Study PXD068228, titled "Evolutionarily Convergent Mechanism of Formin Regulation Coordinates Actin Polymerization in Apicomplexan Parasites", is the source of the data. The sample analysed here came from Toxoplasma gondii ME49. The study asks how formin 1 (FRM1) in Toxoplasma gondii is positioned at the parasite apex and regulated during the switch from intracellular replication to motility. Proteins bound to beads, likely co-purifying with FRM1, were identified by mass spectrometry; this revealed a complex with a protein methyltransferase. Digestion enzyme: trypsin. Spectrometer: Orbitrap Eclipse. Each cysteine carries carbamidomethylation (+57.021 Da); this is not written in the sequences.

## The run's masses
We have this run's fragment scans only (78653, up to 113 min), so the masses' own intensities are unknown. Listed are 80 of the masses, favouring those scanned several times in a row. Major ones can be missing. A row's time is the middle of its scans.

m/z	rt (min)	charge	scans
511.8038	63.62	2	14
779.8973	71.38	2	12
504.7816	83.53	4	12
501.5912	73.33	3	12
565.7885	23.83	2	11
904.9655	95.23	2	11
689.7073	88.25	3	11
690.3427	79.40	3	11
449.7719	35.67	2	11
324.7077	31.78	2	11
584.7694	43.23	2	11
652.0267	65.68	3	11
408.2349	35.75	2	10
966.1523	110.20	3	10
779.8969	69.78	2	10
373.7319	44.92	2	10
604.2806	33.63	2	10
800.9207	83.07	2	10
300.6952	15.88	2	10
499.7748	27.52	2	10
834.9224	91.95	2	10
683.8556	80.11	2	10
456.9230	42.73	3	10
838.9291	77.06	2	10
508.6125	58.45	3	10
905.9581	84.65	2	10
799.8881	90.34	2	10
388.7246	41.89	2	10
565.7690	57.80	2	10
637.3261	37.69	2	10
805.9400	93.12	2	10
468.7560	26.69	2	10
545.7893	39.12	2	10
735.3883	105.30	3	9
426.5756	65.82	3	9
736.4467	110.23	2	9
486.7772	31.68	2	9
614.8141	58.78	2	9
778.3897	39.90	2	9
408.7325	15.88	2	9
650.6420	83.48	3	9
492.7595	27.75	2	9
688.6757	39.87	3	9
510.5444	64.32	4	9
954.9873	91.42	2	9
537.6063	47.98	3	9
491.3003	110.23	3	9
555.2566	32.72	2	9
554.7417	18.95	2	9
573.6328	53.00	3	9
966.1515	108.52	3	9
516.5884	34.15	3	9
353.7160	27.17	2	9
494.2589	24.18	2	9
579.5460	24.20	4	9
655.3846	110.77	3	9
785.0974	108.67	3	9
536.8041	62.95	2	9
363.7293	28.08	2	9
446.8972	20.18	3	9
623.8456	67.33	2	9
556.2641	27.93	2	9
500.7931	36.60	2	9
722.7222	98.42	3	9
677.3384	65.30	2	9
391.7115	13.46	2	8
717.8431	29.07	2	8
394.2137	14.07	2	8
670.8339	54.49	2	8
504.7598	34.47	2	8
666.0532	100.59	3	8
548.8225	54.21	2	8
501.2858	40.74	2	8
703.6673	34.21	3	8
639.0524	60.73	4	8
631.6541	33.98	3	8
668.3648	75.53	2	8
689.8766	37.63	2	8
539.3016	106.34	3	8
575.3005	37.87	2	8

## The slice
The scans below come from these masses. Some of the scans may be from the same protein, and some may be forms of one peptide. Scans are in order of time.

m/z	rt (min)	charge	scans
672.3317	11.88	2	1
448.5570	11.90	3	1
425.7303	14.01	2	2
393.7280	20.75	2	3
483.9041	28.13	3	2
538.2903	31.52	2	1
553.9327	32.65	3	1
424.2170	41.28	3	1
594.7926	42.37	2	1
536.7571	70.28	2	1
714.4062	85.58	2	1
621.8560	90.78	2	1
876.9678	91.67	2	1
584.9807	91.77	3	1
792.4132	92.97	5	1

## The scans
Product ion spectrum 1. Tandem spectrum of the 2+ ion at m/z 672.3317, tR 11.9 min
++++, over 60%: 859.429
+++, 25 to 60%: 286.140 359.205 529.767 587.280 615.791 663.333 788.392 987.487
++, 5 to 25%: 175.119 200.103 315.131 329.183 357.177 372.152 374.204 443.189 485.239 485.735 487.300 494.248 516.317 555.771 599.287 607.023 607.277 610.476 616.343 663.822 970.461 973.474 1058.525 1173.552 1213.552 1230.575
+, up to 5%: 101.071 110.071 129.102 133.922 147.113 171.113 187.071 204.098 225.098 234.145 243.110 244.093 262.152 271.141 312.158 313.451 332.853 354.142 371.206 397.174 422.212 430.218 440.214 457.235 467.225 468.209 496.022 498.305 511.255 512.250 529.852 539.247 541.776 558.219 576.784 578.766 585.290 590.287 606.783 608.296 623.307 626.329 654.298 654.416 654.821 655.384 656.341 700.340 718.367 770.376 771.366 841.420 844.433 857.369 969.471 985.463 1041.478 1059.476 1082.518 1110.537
Best hit: IGDAQADGEKPSR
Probability: 0.99
Protein: Tetratricopeptide repeat-containing protein (TGME49_255340, A0A125YQ18)
Fragment ions:
175.119 y1
262.152 y2
359.205 y3
487.300 y4
616.343 y5
788.392 y7
859.429 y8
430.218 y8++
987.487 y9
494.248 y9++
1058.525 y10
529.767 y10++
1173.552 y11
587.280 y11++
1230.575 y12
615.791 y12++
171.113 b2
286.140 b3
357.177 b4
485.239 b5
857.369 b9
985.463 b10
1082.518 b11
656.341 y6-NH3
770.376 y7-H2O
771.366 y7-NH3
841.420 y8-H2O
969.471 y9-H2O
970.461 y9-NH3
485.735 y9-NH3++
578.766 y11-NH3++
1213.552 y12-NH3
606.783 y12-H2O++
607.277 y12-NH3++
467.225 b5-H2O
468.209 b5-NH3
539.247 b6-NH3
329.183 a4
663.333 precursor-H2O++
663.822 precursor-NH3++
187.071 int. DA
200.103 int. AQ
244.093 int. GDA
271.141 int. AQA
315.131 int. DAQ
372.152 int. GDAQ
101.071 imm. Q

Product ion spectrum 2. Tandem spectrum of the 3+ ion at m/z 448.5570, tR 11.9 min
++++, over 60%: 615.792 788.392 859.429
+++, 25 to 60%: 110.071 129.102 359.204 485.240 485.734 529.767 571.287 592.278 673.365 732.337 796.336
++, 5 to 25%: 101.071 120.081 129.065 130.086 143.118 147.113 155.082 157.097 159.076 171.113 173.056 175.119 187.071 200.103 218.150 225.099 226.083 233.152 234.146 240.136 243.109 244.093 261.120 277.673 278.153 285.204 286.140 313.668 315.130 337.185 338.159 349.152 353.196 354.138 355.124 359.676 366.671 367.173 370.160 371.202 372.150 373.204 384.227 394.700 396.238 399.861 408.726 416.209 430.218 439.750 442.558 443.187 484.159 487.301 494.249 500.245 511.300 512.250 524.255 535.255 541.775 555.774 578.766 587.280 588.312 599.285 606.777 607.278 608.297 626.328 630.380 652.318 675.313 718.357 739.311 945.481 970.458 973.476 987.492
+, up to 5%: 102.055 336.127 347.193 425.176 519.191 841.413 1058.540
Same neutral mass as scan 1, in a different charge state and at about the same time. Recurring here: scan 1's y7, y8, y8++, y9, y9++, y10++, y11++ and y12++.
Best hit: IGDAQADGEKPSR
Probability: 0.99
Protein: Tetratricopeptide repeat-containing protein (TGME49_255340, A0A125YQ18)
Fragment ions:
175.119 y1
359.204 y3
487.301 y4
673.365 y6
337.185 y6++
788.392 y7
394.700 y7++
859.429 y8
430.218 y8++
987.492 y9
494.249 y9++
529.767 y10++
587.280 y11++
615.792 y12++
171.113 b2
286.140 b3
485.240 b5
841.413 y8-H2O
970.458 y9-NH3
485.734 y9-NH3++
578.766 y11-NH3++
607.278 y12-NH3++
143.118 a2
442.558 precursor-H2O+++
159.076 int. DA-CO
173.056 int. GD
187.071 int. DA
200.103 int. AQ
244.093 int. GDA
315.130 int. DAQ
372.150 int. GDAQ
101.071 imm. Q
102.055 imm. E
Probably co-isolated: RKPEDFAEHSK [z=3] - y1 147.113, y2 234.146, b2 285.204, y3 371.202, y4 500.245, b4 511.300, y5 571.287, b5 626.328, y6 718.357, b8 973.476

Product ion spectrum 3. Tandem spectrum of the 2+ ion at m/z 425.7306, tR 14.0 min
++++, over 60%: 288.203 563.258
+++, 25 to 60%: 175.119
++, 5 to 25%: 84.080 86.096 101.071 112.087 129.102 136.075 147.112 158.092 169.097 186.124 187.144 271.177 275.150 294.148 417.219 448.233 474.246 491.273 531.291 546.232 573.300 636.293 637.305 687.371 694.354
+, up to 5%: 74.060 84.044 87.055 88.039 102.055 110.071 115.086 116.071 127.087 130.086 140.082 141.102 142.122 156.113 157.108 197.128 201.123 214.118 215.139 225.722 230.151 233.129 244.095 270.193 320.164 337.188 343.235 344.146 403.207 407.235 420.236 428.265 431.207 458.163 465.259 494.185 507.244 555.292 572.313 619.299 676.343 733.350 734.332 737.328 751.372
Best hit: RYGADLR
Probability: 0.99
Protein: Tetratricopeptide repeat-containing protein (TGME49_255340, A0A125YQ18)
Fragment ions:
175.119 y1
288.203 y2
531.291 y5
694.354 y6
448.233 b4
563.258 b5
676.343 b6
157.108 y1-H2O
158.092 y1-NH3
270.193 y2-H2O
271.177 y2-NH3
431.207 b4-NH3
546.232 b5-NH3
420.236 a4
417.219 precursor-NH3++
244.095 int. GAD
86.096 imm. L/I
88.039 imm. D
112.087 imm. R-NH3
136.075 imm. Y

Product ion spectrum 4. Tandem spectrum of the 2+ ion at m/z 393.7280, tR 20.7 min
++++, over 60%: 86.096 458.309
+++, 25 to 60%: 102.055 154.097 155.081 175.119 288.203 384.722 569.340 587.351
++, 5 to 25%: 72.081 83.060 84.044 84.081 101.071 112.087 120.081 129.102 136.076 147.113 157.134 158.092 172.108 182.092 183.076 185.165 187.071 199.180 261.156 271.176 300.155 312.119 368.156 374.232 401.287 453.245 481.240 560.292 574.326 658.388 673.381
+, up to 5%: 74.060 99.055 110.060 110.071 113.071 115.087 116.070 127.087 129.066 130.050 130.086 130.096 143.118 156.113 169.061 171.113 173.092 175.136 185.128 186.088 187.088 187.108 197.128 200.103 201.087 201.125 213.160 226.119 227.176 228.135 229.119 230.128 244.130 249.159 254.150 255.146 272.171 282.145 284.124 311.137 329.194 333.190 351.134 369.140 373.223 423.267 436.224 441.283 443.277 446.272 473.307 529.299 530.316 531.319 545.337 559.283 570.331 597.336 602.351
Best hit: QAEGLLR
Probability: 0.99
Protein: Tetratricopeptide repeat-containing protein (TGME49_255340, A0A125YQ18)
Fragment ions:
175.119 y1
288.203 y2
401.287 y3
458.309 y4
587.351 y5
658.388 y6
200.103 b2
158.092 y1-NH3
271.176 y2-NH3
441.283 y4-NH3
569.340 y5-H2O
570.331 y5-NH3
182.092 b2-H2O
183.076 b2-NH3
311.137 b3-H2O
312.119 b3-NH3
368.156 b4-H2O
369.140 b4-NH3
481.240 b5-H2O
101.071 a1
172.108 a2
384.722 precursor-H2O++
143.118 int. GL-CO
169.061 int. EG-H2O
171.113 int. GL
173.092 int. AE-CO
187.071 int. EG
199.180 int. LL-CO
201.087 int. AE
227.176 int. LL
282.145 int. EGL-H2O
300.155 int. EGL
84.044 imm. E-H2O
86.096 imm. L/I
102.055 imm. E
112.087 imm. R-NH3

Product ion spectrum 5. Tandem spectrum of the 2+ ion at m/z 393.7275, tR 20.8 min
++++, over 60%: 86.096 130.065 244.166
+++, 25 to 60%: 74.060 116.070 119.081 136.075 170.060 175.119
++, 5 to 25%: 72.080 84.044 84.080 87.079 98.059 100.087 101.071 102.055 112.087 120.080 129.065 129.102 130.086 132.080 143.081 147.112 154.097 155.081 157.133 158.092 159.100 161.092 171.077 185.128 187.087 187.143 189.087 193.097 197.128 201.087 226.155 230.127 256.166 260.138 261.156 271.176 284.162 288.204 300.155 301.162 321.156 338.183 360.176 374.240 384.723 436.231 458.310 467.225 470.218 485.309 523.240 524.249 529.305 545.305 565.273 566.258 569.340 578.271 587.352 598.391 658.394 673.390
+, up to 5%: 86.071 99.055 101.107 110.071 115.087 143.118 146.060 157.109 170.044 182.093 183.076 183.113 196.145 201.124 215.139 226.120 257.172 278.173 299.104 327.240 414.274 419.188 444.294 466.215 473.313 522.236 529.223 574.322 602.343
Same precursor as scan 4 and at about the same time. Recurring here: scan 4's y1, y2, y4, y5 and y6.
Best hit: QAEGLLR
Probability: 0.98
Protein: Tetratricopeptide repeat-containing protein (TGME49_255340, A0A125YQ18)
Fragment ions:
175.119 y1
288.204 y2
458.310 y4
587.352 y5
658.394 y6
157.109 y1-H2O
158.092 y1-NH3
271.176 y2-NH3
569.340 y5-H2O
182.093 b2-H2O
183.076 b2-NH3
101.071 a1
384.723 precursor-H2O++
84.044 imm. E-H2O
86.096 imm. L/I
102.055 imm. E
112.087 imm. R-NH3

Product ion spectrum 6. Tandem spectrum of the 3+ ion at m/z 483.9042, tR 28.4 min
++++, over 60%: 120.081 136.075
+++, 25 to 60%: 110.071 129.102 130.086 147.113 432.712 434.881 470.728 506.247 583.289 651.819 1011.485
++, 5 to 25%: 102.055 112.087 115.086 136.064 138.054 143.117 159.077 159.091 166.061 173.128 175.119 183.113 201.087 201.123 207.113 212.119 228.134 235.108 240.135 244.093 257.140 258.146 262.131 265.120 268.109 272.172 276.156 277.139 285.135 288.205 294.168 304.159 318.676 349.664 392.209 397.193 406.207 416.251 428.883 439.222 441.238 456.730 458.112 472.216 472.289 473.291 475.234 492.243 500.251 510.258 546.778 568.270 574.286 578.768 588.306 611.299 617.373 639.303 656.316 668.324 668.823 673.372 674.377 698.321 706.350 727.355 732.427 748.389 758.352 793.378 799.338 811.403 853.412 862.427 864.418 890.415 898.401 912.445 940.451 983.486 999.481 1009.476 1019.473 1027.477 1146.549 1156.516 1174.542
Best hit: FHRPCLEAYEK
Probability: 0.99
Protein: Tetratricopeptide repeat-containing protein (TGME49_255340, A0A125YQ18)
Fragment ions:
147.113 y1
276.156 y2
439.222 y3
510.258 y4
639.303 y5
1009.476 y8
583.289 y9++
651.819 y10++
434.881 y10+++
285.135 b2
441.238 b3
698.321 b5
349.664 b5++
811.403 b6
406.207 b6++
940.451 b7
470.728 b7++
1011.485 b8
506.247 b8++
1174.542 b9
129.102 y1-H2O
130.086 y1-NH3
258.146 y2-H2O
492.243 y4-H2O
574.286 y9-H2O++
212.119 b3-H2O++
578.768 b9-H2O++
257.140 a2
983.486 a8
1146.549 a9
201.087 int. EA
207.113 int. AY-CO
235.108 int. AY
294.168 int. HR
102.055 imm. E
110.071 imm. H
112.087 imm. R-NH3
120.081 imm. F
136.075 imm. Y

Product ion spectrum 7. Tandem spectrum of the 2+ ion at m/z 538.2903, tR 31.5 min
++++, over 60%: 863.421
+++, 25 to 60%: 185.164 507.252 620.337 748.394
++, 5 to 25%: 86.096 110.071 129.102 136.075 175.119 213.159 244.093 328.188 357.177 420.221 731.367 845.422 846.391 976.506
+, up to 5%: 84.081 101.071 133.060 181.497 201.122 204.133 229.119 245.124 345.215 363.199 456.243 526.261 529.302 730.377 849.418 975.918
Best hit: VLDQLSSASR
Probability: 0.99
Protein: Tetratricopeptide repeat-containing protein (TGME49_255340, A0A125YQ18)
Fragment ions:
175.119 y1
420.221 y4
507.252 y5
620.337 y6
748.394 y7
863.421 y8
976.506 y9
213.159 b2
328.188 b3
456.243 b4
245.124 y2-NH3
730.377 y7-H2O
731.367 y7-NH3
846.391 y8-NH3
185.164 a2
201.122 int. LS
229.119 int. LD
244.093 int. DQ
357.177 int. LDQ
86.096 imm. L/I
101.071 imm. Q

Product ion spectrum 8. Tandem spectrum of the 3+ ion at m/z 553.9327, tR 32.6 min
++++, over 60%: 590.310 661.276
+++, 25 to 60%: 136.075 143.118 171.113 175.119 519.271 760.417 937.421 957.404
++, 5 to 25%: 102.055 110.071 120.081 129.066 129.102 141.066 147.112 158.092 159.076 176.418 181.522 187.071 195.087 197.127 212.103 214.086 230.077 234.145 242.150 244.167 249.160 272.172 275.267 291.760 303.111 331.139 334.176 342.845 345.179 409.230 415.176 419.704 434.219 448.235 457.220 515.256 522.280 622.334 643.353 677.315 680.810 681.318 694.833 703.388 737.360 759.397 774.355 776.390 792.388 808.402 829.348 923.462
Best hit: GGDGGKGDAGGAGLAACLR
Probability: 0.90
Protein: Tetratricopeptide repeat-containing protein (TGME49_255340, A0A125YQ18)
Fragment ions:
175.119 y1
448.235 y3
519.271 y4
590.310 y5
703.388 y6
760.417 y7
230.077 b3
829.348 b11
415.176 b11++
957.404 b13
158.092 y1-NH3
242.150 int. AGL
303.111 int. AAC

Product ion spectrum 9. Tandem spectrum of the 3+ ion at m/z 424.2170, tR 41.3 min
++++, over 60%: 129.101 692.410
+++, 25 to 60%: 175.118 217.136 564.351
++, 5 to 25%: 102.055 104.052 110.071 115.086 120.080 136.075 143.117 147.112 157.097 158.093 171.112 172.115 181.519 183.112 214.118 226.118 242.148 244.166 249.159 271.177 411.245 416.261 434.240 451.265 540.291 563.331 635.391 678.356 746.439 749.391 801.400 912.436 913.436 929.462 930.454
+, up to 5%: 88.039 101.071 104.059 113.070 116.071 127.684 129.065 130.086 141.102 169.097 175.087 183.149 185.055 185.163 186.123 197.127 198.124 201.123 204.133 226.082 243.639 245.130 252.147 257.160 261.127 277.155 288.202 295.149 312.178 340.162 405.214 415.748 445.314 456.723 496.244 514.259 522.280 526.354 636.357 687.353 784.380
Best hit: MLPQNFEVHR
Probability: 0.99
Protein: Tetratricopeptide repeat-containing protein (TGME49_255340, A0A125YQ18)
Fragment ions:
175.118 y1
312.178 y2
411.245 y3
540.291 y4
687.353 y5
801.400 y6
929.462 y7
245.130 b2
158.093 y1-NH3
295.149 y2-NH3
522.280 y4-H2O
784.380 y6-NH3
912.436 y7-NH3
456.723 y7-NH3++
217.136 a2
340.162 int. PQN
101.071 imm. Q
102.055 imm. E
104.052 imm. M
110.071 imm. H
120.080 imm. F
913.436 y7-NH3 M+1

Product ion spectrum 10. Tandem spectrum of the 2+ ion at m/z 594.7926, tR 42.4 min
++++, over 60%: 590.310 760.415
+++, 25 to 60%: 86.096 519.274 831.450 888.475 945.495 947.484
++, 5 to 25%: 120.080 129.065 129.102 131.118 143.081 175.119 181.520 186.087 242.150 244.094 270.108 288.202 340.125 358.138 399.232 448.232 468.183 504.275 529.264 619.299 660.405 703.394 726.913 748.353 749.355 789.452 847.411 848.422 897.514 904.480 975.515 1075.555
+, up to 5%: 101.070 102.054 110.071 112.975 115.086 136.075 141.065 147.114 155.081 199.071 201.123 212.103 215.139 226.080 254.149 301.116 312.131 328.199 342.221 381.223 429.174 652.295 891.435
Compared with scan 8, this peptide measures about 471.21 Da lighter. Recurring here: scan 8's y1, y3, y4, y5, y6 and y7. Shifted by that mass: that scan's b11 to 358.138 (b5 here).
Best hit: GDAGGAGLAACLR
Probability: 0.99
Protein: Tetratricopeptide repeat-containing protein (TGME49_255340, A0A125YQ18)
Fragment ions:
175.119 y1
288.202 y2
448.232 y3
519.274 y4
590.310 y5
703.394 y6
760.415 y7
831.450 y8
888.475 y9
945.495 y10
244.094 b3
301.116 b4
358.138 b5
429.174 b6
226.080 b3-H2O
340.125 b5-H2O
468.183 b7-H2O
101.070 int. AG-CO
115.086 int. AA-CO
129.065 int. AG
143.081 int. AA
186.087 int. AGG
242.150 int. AGL
86.096 imm. L/I

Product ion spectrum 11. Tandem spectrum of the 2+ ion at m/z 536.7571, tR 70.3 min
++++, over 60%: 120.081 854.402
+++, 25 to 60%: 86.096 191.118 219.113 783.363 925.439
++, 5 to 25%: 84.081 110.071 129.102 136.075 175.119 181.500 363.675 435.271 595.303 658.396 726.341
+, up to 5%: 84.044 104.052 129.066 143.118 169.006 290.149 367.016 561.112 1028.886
Best hit: FAAGMCFLR
Probability: 0.99
Protein: Tetratricopeptide repeat-containing protein (TGME49_255340, A0A125YQ18)
Fragment ions:
175.119 y1
435.271 y3
595.303 y4
726.341 y5
363.675 y5++
783.363 y6
854.402 y7
925.439 y8
219.113 b2
290.149 b3
191.118 a2
129.066 int. AG
86.096 imm. L/I
104.052 imm. M
120.081 imm. F

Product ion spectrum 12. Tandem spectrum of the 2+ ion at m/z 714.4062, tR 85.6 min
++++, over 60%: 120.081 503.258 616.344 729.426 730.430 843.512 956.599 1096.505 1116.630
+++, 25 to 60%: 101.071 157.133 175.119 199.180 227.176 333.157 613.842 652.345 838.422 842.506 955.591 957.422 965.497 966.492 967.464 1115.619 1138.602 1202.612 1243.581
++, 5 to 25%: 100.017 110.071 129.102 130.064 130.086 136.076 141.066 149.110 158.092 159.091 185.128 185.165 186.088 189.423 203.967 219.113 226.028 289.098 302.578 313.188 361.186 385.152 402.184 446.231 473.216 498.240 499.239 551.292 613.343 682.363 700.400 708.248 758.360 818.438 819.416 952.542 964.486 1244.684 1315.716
Best hit: LAQCLLLLGGVDR
Probability: 0.99
Protein: Tetratricopeptide repeat-containing protein (TGME49_255340, A0A125YQ18)
Fragment ions:
175.119 y1
446.231 y4
503.258 y5
616.344 y6
729.426 y7
842.506 y8
955.591 y9
1115.619 y10
185.128 b2
313.188 b3
473.216 b4
158.092 y1-NH3
613.343 y11-H2O++
613.842 y11-NH3++
682.363 b6-NH3
157.133 a2
101.071 imm. Q

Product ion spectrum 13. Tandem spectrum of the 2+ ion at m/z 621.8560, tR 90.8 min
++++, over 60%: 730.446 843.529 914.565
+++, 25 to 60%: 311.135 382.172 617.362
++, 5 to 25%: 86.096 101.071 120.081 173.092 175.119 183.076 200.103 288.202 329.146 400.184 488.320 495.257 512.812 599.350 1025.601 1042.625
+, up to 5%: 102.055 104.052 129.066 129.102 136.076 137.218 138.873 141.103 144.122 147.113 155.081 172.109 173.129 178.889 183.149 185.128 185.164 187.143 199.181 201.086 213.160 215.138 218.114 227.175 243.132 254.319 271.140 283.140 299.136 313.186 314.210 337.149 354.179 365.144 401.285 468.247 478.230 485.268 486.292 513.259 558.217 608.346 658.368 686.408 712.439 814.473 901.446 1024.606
Best hit: EAQALLESLLR
Probability: 0.99
Protein: Tetratricopeptide repeat-containing protein (TGME49_255340, A0A125YQ18)
Fragment ions:
175.119 y1
288.202 y2
401.285 y3
488.320 y4
617.362 y5
730.446 y6
843.529 y7
914.565 y8
1042.625 y9
201.086 b2
329.146 b3
400.184 b4
513.259 b5
599.350 y5-H2O
712.439 y6-H2O
1024.606 y9-H2O
1025.601 y9-NH3
512.812 y9-H2O++
183.076 b2-H2O
311.135 b3-H2O
382.172 b4-H2O
495.257 b5-H2O
608.346 b6-H2O
102.055 a1
173.092 a2
485.268 a5
172.109 int. AQ-CO
185.128 int. AL
199.181 int. LL-CO
200.103 int. AQ
215.138 int. LE-CO
227.175 int. LL
243.132 int. LE
271.140 int. AQA
313.186 int. QAL
314.210 int. SLL
86.096 imm. L/I
101.071 imm. Q

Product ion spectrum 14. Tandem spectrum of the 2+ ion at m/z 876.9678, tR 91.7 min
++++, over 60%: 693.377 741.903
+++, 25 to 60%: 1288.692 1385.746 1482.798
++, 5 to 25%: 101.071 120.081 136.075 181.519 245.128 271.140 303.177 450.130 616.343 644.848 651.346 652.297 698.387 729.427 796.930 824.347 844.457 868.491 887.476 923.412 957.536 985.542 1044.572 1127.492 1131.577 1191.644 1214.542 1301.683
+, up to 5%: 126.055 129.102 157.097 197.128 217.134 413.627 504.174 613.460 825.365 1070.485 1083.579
Best hit: AAQPPPFSLDLLAEQR
Probability: 0.99
Protein: Tetratricopeptide repeat-containing protein (TGME49_255340, A0A125YQ18)
Fragment ions:
303.177 y2
616.343 y5
729.427 y6
844.457 y7
957.536 y8
1044.572 y9
1191.644 y10
1288.692 y11
644.848 y11++
1385.746 y12
693.377 y12++
1482.798 y13
741.903 y13++
271.140 b3
796.930 y14-H2O++
217.134 int. PF-CO
245.128 int. PF
101.071 imm. Q
120.081 imm. F

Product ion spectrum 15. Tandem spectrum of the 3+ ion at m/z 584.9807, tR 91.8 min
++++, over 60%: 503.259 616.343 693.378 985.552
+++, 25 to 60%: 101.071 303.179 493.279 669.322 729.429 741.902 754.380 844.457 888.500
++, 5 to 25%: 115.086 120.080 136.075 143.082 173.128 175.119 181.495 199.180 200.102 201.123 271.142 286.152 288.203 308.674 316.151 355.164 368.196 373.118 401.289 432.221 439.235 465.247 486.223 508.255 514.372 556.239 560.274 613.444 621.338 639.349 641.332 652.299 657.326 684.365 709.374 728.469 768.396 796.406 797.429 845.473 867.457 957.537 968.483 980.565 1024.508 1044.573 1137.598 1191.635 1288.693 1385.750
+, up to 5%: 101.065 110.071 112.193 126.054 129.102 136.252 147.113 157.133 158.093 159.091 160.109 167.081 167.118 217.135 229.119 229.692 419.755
The same neutral mass as scan 14, at another charge and at about the same time. Recurring here: scan 14's y7, y8, y9, y10, y11, y12, y12++ and y13++.
Best hit: AAQPPPFSLDLLAEQR
Probability: 0.99
Protein: Tetratricopeptide repeat-containing protein (TGME49_255340, A0A125YQ18)
Fragment ions:
175.119 y1
303.179 y2
432.221 y3
503.259 y4
616.343 y5
308.674 y5++
729.429 y6
844.457 y7
957.537 y8
1044.573 y9
1191.635 y10
1288.693 y11
1385.750 y12
693.378 y12++
741.902 y13++
143.082 b2
271.142 b3
368.196 b4
465.247 b5
709.374 b7
796.406 b8
1024.508 b10
1137.598 b11
158.093 y1-NH3
286.152 y2-NH3
684.365 y12-H2O++
797.429 y14-NH3++
115.086 a2
173.128 int. SL-CO
200.102 int. AQ
201.123 int. SL
229.119 int. LD
316.151 int. SLD
439.235 int. PPPF
560.274 int. PFSLD
639.349 int. PPPFSL
657.326 int. PPFSLD
101.071 imm. Q
120.080 imm. F

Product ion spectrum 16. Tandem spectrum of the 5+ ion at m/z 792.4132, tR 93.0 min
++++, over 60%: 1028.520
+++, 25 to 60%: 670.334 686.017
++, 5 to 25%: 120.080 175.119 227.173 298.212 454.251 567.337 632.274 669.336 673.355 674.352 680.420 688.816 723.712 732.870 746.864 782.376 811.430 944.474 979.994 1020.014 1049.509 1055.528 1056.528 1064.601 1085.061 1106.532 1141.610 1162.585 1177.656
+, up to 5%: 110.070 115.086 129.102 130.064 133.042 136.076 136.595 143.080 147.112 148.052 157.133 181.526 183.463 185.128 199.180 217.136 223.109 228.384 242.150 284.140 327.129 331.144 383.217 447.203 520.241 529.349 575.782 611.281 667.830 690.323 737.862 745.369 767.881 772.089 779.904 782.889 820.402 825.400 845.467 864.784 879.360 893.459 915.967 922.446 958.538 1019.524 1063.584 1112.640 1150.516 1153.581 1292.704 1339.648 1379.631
Best hit: AASIDPTHQGALCGLALLLPAGGSQHEDQQQLLLAAHR
Probability: 0.99
Protein: Tetratricopeptide repeat-containing protein (TGME49_255340, A0A125YQ18)
Fragment ions:
175.119 y1
383.217 y3
454.251 y4
567.337 y5
680.420 y6
1292.704 y11
779.904 y13++
915.967 y16++
944.474 y17++
979.994 y18++
1028.520 y19++
686.017 y19+++
1085.061 y20++
723.712 y20+++
1141.610 y21++
143.080 b2
1049.509 b11
1162.585 b12
1379.631 b14
690.323 b14++
746.864 b15++
782.376 b16++
1019.524 y19-H2O++
1020.014 y19-NH3++
737.862 b15-H2O++
115.086 a2
157.133 int. AL-CO
185.128 int. AL
199.180 int. LL-CO
227.173 int. LL
242.150 int. QL
298.212 int. LAL
331.144 int. LCG
110.070 imm. H
133.042 imm. C(cam)

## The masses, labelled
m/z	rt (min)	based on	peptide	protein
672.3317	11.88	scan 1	IGDAQADGEKPSR	Tetratricopeptide repeat-containing protein (A0A125YQ18)
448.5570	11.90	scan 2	IGDAQADGEKPSR	Tetratricopeptide repeat-containing protein (A0A125YQ18)
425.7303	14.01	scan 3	RYGADLR	Tetratricopeptide repeat-containing protein (A0A125YQ18)
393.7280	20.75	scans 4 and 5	QAEGLLR	Tetratricopeptide repeat-containing protein (A0A125YQ18)
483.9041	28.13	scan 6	FHRPCLEAYEK	Tetratricopeptide repeat-containing protein (A0A125YQ18)
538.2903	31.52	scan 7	VLDQLSSASR	Tetratricopeptide repeat-containing protein (A0A125YQ18)
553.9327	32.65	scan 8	GGDGGKGDAGGAGLAACLR	Tetratricopeptide repeat-containing protein (A0A125YQ18)
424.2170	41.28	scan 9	MLPQNFEVHR	Tetratricopeptide repeat-containing protein (A0A125YQ18)
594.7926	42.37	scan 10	GDAGGAGLAACLR	Tetratricopeptide repeat-containing protein (A0A125YQ18)
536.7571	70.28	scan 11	FAAGMCFLR	Tetratricopeptide repeat-containing protein (A0A125YQ18)
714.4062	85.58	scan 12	LAQCLLLLGGVDR	Tetratricopeptide repeat-containing protein (A0A125YQ18)
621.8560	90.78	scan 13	EAQALLESLLR	Tetratricopeptide repeat-containing protein (A0A125YQ18)
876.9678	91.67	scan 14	AAQPPPFSLDLLAEQR	Tetratricopeptide repeat-containing protein (A0A125YQ18)
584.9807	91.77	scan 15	AAQPPPFSLDLLAEQR	Tetratricopeptide repeat-containing protein (A0A125YQ18)
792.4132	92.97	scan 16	AASIDPTHQGALCGLALLLPAGGSQHEDQQQLLLAAHR	Tetratricopeptide repeat-containing protein (A0A125YQ18)

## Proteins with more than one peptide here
- Scans 1, 2, 3, 4, 5, 6, 7, 8, 9, 10, 11, 12, 13, 14, 15 and 16: 13 peptides of Tetratricopeptide repeat-containing protein (TGME49_255340, A0A125YQ18). These scans cover residues 435-450, 464-501, 525-547, 584-596, 599-619, 648-666, 708-718, 812-821 and 849-861 of its 1697 residues.